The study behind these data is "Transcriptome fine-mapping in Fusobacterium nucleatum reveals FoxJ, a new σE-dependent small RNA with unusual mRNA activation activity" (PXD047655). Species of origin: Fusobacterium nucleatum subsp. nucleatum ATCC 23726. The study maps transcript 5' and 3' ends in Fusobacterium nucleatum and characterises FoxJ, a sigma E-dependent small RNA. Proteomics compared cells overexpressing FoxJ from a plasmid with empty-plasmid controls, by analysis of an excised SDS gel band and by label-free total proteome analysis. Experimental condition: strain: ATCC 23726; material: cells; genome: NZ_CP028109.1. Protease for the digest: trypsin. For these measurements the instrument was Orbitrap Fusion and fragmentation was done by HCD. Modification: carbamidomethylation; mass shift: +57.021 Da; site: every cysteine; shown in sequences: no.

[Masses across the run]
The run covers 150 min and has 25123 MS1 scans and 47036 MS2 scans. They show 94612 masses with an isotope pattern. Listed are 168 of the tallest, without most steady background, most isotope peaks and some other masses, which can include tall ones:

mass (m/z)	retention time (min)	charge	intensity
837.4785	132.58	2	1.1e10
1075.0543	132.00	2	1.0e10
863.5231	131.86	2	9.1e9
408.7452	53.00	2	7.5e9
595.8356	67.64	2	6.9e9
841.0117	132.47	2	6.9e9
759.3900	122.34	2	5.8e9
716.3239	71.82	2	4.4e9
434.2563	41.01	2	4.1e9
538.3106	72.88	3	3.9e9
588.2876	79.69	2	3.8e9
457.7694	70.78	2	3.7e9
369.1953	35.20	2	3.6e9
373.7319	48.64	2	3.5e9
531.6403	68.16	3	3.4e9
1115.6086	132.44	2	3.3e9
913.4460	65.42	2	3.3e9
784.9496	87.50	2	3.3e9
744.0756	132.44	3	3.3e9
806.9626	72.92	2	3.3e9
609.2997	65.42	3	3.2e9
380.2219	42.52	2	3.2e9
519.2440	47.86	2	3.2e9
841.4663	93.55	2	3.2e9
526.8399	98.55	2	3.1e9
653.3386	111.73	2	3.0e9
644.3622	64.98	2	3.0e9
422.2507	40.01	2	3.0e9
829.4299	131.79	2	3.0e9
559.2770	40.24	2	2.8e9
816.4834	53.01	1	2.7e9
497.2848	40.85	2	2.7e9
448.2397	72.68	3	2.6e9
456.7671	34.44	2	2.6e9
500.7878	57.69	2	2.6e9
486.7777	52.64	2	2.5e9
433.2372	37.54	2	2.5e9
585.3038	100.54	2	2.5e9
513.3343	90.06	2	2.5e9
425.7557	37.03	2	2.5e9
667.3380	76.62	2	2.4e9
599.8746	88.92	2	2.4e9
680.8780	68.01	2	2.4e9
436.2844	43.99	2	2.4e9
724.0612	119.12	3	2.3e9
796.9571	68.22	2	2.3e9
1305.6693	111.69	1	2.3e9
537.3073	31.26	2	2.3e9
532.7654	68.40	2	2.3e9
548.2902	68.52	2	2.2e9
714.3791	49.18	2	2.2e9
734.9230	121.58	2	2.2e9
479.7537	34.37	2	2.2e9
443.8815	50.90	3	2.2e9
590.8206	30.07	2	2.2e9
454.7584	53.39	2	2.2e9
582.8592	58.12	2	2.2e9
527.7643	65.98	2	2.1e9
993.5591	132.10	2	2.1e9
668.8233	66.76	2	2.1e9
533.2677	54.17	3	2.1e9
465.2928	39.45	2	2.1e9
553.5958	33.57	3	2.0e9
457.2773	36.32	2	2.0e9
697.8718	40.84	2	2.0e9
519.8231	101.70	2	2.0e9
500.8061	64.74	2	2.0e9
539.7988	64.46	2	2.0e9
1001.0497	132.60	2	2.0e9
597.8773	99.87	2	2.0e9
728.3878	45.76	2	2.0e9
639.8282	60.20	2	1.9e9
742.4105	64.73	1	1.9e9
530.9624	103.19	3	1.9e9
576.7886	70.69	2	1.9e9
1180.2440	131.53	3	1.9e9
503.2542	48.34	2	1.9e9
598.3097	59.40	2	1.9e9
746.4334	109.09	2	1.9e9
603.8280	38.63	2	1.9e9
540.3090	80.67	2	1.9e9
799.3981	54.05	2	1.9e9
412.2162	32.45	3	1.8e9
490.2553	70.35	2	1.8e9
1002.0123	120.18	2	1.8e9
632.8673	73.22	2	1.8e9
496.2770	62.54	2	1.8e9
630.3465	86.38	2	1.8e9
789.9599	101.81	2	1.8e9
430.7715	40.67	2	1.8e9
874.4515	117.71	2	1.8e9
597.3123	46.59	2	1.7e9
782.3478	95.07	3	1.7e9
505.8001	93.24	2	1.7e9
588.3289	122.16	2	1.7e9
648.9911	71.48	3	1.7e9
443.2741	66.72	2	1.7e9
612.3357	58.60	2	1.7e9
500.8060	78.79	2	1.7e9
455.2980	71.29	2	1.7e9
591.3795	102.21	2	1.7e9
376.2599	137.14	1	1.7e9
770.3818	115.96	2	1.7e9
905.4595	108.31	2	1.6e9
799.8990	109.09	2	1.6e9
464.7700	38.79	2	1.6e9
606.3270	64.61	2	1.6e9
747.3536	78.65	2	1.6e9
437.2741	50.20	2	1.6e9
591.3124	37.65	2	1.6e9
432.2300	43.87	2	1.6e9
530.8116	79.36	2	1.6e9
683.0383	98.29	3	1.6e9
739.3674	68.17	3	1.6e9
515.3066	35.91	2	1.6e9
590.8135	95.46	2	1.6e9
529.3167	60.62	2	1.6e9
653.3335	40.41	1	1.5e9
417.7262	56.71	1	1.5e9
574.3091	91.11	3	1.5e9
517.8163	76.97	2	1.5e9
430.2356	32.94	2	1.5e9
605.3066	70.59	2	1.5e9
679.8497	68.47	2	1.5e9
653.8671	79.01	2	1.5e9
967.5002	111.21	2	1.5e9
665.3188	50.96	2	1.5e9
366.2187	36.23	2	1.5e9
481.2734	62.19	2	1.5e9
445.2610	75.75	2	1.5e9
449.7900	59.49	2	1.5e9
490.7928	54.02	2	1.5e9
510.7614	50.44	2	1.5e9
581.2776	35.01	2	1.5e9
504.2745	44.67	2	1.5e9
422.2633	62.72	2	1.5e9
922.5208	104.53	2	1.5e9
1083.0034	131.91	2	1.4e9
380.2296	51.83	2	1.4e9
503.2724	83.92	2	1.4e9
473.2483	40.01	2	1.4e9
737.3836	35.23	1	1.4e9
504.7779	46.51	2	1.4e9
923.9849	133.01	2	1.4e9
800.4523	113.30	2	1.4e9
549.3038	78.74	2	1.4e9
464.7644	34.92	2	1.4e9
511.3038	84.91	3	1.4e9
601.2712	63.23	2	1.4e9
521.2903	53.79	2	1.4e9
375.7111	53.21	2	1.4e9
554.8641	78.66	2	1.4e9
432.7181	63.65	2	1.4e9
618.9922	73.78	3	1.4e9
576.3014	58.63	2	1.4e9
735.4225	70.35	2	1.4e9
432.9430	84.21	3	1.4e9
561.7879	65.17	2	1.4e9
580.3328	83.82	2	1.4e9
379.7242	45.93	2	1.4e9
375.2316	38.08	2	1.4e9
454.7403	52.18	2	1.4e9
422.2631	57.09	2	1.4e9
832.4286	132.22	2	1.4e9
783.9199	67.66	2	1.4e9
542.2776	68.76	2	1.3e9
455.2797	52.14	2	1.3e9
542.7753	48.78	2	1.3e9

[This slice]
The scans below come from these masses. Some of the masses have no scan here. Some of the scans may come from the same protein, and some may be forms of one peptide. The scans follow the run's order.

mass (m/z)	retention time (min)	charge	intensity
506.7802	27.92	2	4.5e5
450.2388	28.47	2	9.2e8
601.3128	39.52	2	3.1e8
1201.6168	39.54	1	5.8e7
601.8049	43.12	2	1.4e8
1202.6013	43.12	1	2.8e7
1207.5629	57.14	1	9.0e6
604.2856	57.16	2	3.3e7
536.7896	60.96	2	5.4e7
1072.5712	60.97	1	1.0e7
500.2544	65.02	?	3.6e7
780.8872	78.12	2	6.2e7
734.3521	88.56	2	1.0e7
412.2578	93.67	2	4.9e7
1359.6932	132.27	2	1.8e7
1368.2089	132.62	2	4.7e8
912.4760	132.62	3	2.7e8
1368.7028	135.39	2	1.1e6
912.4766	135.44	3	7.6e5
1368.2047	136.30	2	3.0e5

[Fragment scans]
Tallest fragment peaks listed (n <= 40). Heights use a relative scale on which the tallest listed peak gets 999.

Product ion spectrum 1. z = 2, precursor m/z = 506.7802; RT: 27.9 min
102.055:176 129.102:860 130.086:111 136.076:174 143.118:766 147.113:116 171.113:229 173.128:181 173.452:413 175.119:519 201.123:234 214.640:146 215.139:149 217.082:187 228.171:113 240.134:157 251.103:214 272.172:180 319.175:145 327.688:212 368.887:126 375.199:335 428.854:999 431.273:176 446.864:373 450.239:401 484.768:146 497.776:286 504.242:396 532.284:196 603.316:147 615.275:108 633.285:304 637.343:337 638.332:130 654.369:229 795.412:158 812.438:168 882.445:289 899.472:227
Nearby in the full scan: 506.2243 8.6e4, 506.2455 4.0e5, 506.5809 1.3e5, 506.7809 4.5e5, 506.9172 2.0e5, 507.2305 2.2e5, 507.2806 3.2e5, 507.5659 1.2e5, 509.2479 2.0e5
Plausible peptides:
* ISGTPERPR	confident
Source protein: Large ribosomal subunit protein uL18 (rplR, Q8RIH2)
Annotation:
imm(E) 102.055
a2 173.128
y1 175.119
b2 201.123
b3-H2O 240.134
y2 272.172
y5-NH3++ 319.175
y5++ 327.688
y8++ 450.239
precursor-H2O++ 497.776
y5-NH3 637.343
y5 654.369
y7-NH3 795.412
y7 812.438
y8-NH3 882.445
y8 899.472

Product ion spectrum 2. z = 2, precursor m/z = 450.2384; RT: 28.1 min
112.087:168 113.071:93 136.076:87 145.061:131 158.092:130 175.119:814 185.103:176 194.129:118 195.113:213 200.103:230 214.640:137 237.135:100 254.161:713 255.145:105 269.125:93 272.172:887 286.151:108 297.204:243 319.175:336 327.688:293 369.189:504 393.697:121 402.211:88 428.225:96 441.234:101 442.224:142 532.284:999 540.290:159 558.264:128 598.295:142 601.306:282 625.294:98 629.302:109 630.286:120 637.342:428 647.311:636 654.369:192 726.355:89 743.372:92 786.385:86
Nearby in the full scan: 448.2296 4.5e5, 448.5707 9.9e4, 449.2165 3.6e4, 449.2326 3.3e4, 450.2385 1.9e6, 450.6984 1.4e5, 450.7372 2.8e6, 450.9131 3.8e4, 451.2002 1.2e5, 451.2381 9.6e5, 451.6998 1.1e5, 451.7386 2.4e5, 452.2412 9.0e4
Relative to scan 1, this peptide measures about 113.08 Da lighter. Shared peaks include scan 1's y1, y2, y5 and y5++.
Plausible peptides:
* SGTPERPR	confident
Source protein: Large ribosomal subunit protein uL18 (rplR, Q8RIH2)
Annotation:
imm(R-NH3) 112.087
b2 145.061
y1-NH3 158.092
y1 175.119
y2-H2O 254.161
y2-NH3 255.145
y2 272.172
y5-NH3++ 319.175
y5++ 327.688
precursor-H2O++ 441.234
y4-NH3 540.290
y5-NH3 637.342
y5 654.369

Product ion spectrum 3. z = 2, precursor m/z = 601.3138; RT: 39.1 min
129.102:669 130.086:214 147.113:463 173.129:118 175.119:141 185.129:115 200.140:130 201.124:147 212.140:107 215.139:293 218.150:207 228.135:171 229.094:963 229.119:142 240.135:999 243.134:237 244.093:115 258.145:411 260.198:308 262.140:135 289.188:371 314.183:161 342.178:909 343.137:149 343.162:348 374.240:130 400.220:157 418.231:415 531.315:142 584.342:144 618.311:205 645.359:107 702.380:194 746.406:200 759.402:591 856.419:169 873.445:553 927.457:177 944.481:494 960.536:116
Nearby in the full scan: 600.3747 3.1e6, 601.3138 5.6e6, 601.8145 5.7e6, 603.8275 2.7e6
Plausible peptides:
* GSIANGGNIEAAK	confident
Source protein: Large ribosomal subunit protein uL18 (rplR, Q8RIH2)
Annotation:
y1-H2O 129.102
y1-NH3 130.086
y1 147.113
IA internal 185.129
y2-H2O 200.140
y2-NH3 201.124
IE-CO internal 215.139
y2 218.150
NI internal 228.135
NGG internal 229.094
b3-H2O 240.135
IE internal 243.134
b3 258.145
y3 289.188
GGNI internal 342.178
NGGN internal 343.137
y4-H2O 400.220
y4 418.231
y5 531.315
y6 645.359
y7 702.380
y8 759.402
y9-NH3 856.419
y9 873.445
y10-NH3 927.457
y10 944.481

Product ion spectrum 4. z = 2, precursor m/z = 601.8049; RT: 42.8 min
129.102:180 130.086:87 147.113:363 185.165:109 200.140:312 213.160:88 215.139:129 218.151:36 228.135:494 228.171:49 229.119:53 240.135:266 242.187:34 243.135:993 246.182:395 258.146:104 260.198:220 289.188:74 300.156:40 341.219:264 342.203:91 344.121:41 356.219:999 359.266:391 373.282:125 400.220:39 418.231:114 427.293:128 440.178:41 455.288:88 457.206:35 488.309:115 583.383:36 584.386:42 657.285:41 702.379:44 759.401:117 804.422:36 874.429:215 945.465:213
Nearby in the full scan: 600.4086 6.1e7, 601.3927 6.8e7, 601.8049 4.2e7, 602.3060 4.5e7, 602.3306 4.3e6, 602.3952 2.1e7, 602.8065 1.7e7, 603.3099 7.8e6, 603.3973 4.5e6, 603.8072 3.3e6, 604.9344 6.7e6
Against scan 3, this peptide measures about 0.98 Da heavier. The peaks in common include that scan's b3, y1, y2, y3, y4, y7 and y8. Shifted by that mass: that scan's y9 to 874.429, y10 to 945.465.
Plausible peptides:
* GSIAN[+0.9840]GGNIEAAK	confident
Source protein: Large ribosomal subunit protein uL18 (rplR, Q8RIH2)
Annotation:
y1-H2O 129.102
y1-NH3 130.086
y1 147.113
y2-H2O 200.140
y2 218.151
b3-H2O 240.135
b3 258.146
y3 289.188
IAN[+0.9840] internal 300.156
N[+0.9840]GGN internal 344.121
y4-H2O 400.220
y4 418.231
y7 702.379
y8 759.401
y9 874.429
y10 945.465

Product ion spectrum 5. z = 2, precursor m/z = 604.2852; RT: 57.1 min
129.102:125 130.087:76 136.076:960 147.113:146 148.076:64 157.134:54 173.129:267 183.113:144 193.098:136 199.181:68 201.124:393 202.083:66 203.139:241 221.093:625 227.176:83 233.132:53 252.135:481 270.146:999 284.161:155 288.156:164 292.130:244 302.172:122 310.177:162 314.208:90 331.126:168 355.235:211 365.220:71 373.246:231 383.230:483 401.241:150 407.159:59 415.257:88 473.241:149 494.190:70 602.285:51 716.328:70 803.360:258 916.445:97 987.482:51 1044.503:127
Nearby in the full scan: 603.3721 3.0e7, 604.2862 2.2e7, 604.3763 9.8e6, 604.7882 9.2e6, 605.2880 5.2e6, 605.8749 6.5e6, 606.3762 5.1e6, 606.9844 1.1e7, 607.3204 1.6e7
Plausible peptides:
* YGALSNEYYK	confident
Source protein: Lipoprotein (HMPREF0397_1581, D5REE6)
Annotation:
y1-H2O 129.102
y1-NH3 130.087
imm(Y) 136.076
y1 147.113
a2 193.098
b2 221.093
b3 292.130
y2 310.177
SNE internal 331.126
NEY internal 407.159
y3 473.241
SNEY internal 494.190
y4 602.285
y5 716.328
y6 803.360
y7 916.445
y8 987.482
y9 1044.503

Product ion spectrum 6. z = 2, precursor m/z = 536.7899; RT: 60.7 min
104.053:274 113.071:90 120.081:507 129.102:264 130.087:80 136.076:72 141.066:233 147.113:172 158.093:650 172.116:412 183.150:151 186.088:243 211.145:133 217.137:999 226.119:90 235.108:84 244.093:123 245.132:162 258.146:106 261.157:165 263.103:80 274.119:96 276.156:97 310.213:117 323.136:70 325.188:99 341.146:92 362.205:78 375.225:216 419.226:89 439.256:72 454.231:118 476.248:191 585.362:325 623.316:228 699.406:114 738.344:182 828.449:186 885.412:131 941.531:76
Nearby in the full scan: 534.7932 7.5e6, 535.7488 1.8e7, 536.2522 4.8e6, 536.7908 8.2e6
Plausible peptides:
* MLENPIVEK	confident
Source protein: Lipoprotein (HMPREF0397_1581, D5REE6)
Annotation:
imm(M) 104.053
y1-H2O 129.102
y1-NH3 130.087
y1 147.113
a2 217.137
b2 245.132
y2-H2O 258.146
y2 276.156
PIV internal 310.213
ENP-H2O internal 323.136
NPI internal 325.188
ENP internal 341.146
y3 375.225
PIVE internal 439.256
LENP internal 454.231
y5 585.362
y6 699.406
y7 828.449
y8 941.531
Looks chimeric with: NAFDFGGTNK, charge 2, m/z 535.75; its peaks: b2 186.088, y2 261.157, y3 362.205, y4 419.226, y5 476.248, y6 623.316, y7 738.344, y8 885.412

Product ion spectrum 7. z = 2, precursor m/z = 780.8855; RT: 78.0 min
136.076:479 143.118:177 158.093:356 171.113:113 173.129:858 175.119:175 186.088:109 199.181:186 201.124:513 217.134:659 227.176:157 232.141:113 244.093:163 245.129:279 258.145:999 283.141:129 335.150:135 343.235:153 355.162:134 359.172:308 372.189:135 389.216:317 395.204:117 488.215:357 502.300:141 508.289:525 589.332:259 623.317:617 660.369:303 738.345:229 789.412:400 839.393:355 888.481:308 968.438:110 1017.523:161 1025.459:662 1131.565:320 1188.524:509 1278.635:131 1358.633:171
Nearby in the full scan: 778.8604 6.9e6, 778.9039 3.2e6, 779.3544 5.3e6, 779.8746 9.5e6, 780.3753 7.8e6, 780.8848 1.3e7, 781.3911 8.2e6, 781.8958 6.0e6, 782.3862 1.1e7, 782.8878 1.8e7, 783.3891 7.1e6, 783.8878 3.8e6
Plausible peptides:
* NAPFNEVEASLNQK	confident
Source protein: Lipoprotein (HMPREF0397_1581, D5REE6)
Annotation:
a2 158.093
b2 186.088
y2-NH3 258.145
b3 283.141
PFN internal 359.172
y3-NH3 372.189
y3 389.216
PFNE internal 488.215
y4 502.300
y5 589.332
y6 660.369
y7 789.412
y8 888.481
y9 1017.523
y10 1131.565
y11 1278.635

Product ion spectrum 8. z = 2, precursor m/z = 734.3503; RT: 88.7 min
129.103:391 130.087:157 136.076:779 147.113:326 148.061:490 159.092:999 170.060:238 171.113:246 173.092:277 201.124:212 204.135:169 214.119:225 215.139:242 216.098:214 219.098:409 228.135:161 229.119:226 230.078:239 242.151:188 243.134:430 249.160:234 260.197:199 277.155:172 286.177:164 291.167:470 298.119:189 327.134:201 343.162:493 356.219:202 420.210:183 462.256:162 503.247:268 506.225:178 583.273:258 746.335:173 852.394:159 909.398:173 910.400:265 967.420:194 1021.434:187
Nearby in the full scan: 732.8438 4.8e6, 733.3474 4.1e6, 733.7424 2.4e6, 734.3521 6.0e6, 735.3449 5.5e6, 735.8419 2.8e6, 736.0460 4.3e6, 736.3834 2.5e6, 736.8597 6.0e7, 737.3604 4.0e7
Plausible peptides:
* SSTNIQYLNDLAE	leaning
Source protein: Lipoprotein (HMPREF0397_1581, D5REE6), if the peptide is right
Annotation:
imm(Y) 136.076
y1 148.061
y2 219.098
b5 503.247
Looks chimeric with: AGIWQYYYESGK, charge 2, m/z 732.85; its peaks: y1 147.113, y2 204.135, b3 242.151, y3 291.167, y4 420.210, y5 583.273, y6 746.335, y7 909.398

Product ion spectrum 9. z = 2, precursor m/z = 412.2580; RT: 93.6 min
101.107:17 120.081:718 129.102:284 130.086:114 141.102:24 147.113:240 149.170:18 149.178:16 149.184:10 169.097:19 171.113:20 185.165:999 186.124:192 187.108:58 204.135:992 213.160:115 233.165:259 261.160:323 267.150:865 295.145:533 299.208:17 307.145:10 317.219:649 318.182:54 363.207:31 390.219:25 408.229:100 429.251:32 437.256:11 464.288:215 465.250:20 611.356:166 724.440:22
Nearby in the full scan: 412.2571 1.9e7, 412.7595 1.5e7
Plausible peptides:
* VIFFLGK	confident
Source protein: Glycosyltransferase family 39 protein (FN1262, Q8RE62)
Annotation:
imm(K) 101.107
imm(F) 120.081
y1-H2O 129.102
y1-NH3 130.086
y1 147.113
LG internal 171.113
a2 185.165
y2-H2O 186.124
y2-NH3 187.108
y2 204.135
b2 213.160
IF-CO internal 233.165
IF internal 261.160
FF-CO internal 267.150
FF internal 295.145
y3-H2O 299.208
y3 317.219
FLG internal 318.182
IFF internal 408.229
y4 464.288
FFLG internal 465.250
y5 611.356
y6 724.440

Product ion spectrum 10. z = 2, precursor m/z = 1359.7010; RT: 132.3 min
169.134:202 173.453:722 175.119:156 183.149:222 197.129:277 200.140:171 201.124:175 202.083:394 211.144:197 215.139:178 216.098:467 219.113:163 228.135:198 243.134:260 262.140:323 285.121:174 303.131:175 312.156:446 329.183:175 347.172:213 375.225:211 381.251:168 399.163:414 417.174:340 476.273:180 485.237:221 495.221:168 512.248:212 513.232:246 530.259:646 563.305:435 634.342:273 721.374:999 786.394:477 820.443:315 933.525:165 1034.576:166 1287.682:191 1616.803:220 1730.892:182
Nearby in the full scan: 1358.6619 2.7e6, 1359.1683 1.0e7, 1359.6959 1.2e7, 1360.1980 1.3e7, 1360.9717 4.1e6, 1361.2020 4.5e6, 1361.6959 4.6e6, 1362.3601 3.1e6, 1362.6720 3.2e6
Plausible peptides:
* SNTNIFAQLIDDVN[-17.0265]GVTLVSASTIDK	leaning
Source protein: Large ribosomal subunit protein uL18 (rplR, Q8RIH2), if the peptide is right
Annotation:
TL-H2O internal 197.129
NI-CO internal 200.140
VT internal 201.124
b2 202.083
TL internal 215.139
NT internal 216.098
FA internal 219.113
NI internal 228.135
y2 262.140
b3-H2O 285.121
b3 303.131
TNI internal 329.183
FAQ internal 347.172
y3 375.225
b4-H2O 399.163
b4 417.174
y4 476.273
b5-H2O 512.248
b5-NH3 513.232
b5 530.259
y5 563.305
y6 634.342
y7 721.374
y8 820.443
y9 933.525
y10 1034.576
y13 1287.682
y16 1616.803

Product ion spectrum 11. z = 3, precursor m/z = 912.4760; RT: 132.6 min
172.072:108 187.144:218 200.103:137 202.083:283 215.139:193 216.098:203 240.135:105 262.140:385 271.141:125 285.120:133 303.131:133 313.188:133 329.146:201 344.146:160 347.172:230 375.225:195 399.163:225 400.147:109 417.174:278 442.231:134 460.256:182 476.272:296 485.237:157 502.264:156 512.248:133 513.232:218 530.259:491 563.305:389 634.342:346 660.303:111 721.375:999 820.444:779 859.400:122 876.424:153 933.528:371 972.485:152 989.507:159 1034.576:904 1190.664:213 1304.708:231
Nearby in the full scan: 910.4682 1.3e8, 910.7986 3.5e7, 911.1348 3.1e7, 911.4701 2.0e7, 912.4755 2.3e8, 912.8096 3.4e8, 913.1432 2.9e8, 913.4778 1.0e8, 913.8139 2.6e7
Plausible peptides:
* SNTNIFAQLIDDVNGVTLVSASTIDK	confident
Source protein: Large ribosomal subunit protein uL18 (rplR, Q8RIH2)
Annotation:
NG internal 172.072
TL-CO internal 187.144
AQ internal 200.103
b2 202.083
TL internal 215.139
NT internal 216.098
y2 262.140
VNG internal 271.141
b3-H2O 285.120
b3 303.131
AQL internal 313.188
DVN internal 329.146
IDD internal 344.146
FAQ internal 347.172
y3 375.225
b4-H2O 399.163
b4-NH3 400.147
b4 417.174
IFAQ internal 460.256
y4 476.272
a5 502.264
b5-H2O 512.248
b5-NH3 513.232
b5 530.259
y5 563.305
y6 634.342
b6-NH3 660.303
y7 721.375
y8 820.444
b8-NH3 859.400
b8 876.424
y9 933.528
b9-NH3 972.485
b9 989.507
y10 1034.576
y12 1190.664
y13 1304.708

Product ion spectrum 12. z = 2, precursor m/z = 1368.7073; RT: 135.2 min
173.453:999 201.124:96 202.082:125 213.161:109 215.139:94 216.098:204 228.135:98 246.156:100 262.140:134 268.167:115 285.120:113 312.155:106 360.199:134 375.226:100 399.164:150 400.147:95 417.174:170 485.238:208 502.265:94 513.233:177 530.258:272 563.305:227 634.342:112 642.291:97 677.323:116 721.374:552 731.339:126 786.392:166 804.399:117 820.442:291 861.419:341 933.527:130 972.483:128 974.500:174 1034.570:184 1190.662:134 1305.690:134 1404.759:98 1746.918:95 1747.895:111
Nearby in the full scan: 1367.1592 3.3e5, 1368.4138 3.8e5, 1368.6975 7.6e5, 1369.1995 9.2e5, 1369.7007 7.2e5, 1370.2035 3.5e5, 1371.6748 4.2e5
Compared with scan 11, this peptide measures about 0.99 Da heavier. Recurring here: scan 11's y3, y5, y6, y7, y8, y9, y10 and y12. Moved by the same mass: that scan's y13 to 1305.690.
Plausible peptides:
* SNTNIFAQLIDDVN[+0.9840]GVTLVSASTIDK	confident
Source protein: Large ribosomal subunit protein uL18 (rplR, Q8RIH2)
Annotation:
VT internal 201.124
b2 202.082
LV internal 213.161
TL internal 215.139
NT internal 216.098
NI internal 228.135
y2 262.140
b3-H2O 285.120
y3 375.226
b4-H2O 399.164
b4-NH3 400.147
b4 417.174
a5 502.265
b5-NH3 513.233
b5 530.258
y5 563.305
y6 634.342
b6 677.323
y7 721.374
b7-NH3 731.339
y8 820.442
y9 933.527
b9-NH3 972.483
y10 1034.570
y12 1190.662
y13 1305.690
y14 1404.759
y17 1747.895

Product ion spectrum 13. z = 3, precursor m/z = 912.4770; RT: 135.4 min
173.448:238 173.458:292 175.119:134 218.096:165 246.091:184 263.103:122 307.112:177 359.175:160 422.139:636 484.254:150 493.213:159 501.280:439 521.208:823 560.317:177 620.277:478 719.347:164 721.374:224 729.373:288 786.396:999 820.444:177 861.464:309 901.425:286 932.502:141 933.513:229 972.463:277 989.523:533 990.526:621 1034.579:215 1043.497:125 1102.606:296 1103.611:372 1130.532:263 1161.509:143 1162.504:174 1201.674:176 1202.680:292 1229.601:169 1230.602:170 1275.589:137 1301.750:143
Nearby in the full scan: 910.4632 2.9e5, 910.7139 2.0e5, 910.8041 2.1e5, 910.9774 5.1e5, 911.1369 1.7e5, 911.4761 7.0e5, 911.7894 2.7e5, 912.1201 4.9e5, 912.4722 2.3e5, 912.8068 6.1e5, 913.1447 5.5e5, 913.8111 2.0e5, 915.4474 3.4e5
The same precursor as scan 11, but 3 min later. The peaks in common include that scan's b9, y7, y8, y9 and y10.
Plausible peptides:
* SNTNIFAQLIDDVNGVTLVSASTIDK	tentative
Source protein: Large ribosomal subunit protein uL18 (rplR, Q8RIH2), if the peptide is right
Annotation:
y7 721.374
y8 820.444
y9 933.513
b9-NH3 972.463
b9 989.523
b9 13C 990.526
y10 1034.579
b10 1102.606
b10 13C 1103.611

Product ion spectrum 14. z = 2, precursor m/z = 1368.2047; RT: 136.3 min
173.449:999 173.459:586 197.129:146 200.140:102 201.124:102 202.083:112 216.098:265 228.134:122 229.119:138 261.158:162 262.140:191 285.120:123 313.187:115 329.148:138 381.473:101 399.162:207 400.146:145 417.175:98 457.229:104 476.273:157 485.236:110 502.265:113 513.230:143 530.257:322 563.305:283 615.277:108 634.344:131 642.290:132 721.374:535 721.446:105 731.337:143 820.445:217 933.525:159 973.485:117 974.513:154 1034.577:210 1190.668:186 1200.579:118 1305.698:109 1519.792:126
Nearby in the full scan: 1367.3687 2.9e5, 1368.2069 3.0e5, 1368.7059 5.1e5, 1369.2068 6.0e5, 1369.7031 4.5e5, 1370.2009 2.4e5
The same neutral mass as scan 11, at another charge, but 4 min later. The peaks in common include that scan's y4, y5, y6, y7, y8, y9, y10 and y12.
Plausible peptides:
* SNTNIFAQLIDDVNGVTLVSASTIDK	fairly confident
Source protein: Large ribosomal subunit protein uL18 (rplR, Q8RIH2)
Annotation:
NI-CO internal 200.140
VT internal 201.124
b2 202.083
NT internal 216.098
NI internal 228.134
ID internal 229.119
IF internal 261.158
y2 262.140
b3-H2O 285.120
AQL internal 313.187
DVN internal 329.148
b4-H2O 399.162
b4-NH3 400.146
b4 417.175
LIDD internal 457.229
y4 476.273
a5 502.265
b5-NH3 513.230
b5 530.257
y5 563.305
y6 634.344
y7 721.374
b7-NH3 731.337
y8 820.445
y9 933.525
y10 1034.577
y12 1190.668
b11-NH3 1200.579

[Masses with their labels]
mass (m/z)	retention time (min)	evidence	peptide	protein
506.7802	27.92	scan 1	ISGTPERPR	rplR
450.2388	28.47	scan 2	SGTPERPR	rplR
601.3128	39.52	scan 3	GSIANGGNIEAAK	rplR
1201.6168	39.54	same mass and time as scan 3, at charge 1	GSIANGGNIEAAK	rplR
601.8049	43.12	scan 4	GSIAN[+0.9840]GGNIEAAK	rplR
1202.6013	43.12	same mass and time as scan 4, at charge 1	GSIAN[+0.9840]GGNIEAAK	rplR
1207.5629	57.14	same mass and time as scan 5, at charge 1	YGALSNEYYK	Lipoprotein (D5REE6)
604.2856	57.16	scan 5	YGALSNEYYK	Lipoprotein (D5REE6)
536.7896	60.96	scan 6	MLENPIVEK	Lipoprotein (D5REE6)
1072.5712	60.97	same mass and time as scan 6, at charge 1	MLENPIVEK	Lipoprotein (D5REE6)
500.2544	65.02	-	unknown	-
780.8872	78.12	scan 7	NAPFNEVEASLNQK	Lipoprotein (D5REE6)
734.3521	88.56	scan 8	SSTNIQYLNDLAE (uncertain)	Lipoprotein (D5REE6), if the peptide is right
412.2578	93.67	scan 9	VIFFLGK	Glycosyltransferase family 39 protein (Q8RE62)
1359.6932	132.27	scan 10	SNTNIFAQLIDDVN[-17.0265]GVTLVSASTIDK (uncertain)	rplR, if the peptide is right
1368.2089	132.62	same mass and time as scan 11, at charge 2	SNTNIFAQLIDDVNGVTLVSASTIDK	rplR
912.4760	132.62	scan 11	SNTNIFAQLIDDVNGVTLVSASTIDK	rplR
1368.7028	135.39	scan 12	SNTNIFAQLIDDVN[+0.9840]GVTLVSASTIDK	rplR
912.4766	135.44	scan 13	SNTNIFAQLIDDVNGVTLVSASTIDK (uncertain)	rplR, if the peptide is right
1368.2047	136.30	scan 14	SNTNIFAQLIDDVNGVTLVSASTIDK	rplR

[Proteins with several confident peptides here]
- Scans 1, 2, 3, 4, 11, 12 and 14: 4 peptides of Large ribosomal subunit protein uL18 (rplR, Q8RIH2). These scans cover residues 22-30, 36-61 and 65-77 of its 122 residues. Scans 10 and 13 may belong here too.
- Scans 5, 6 and 7: 3 peptides of Lipoprotein (HMPREF0397_1581, D5REE6). These scans cover residues 22-54 of its 107 residues. Scan 8 may belong here too.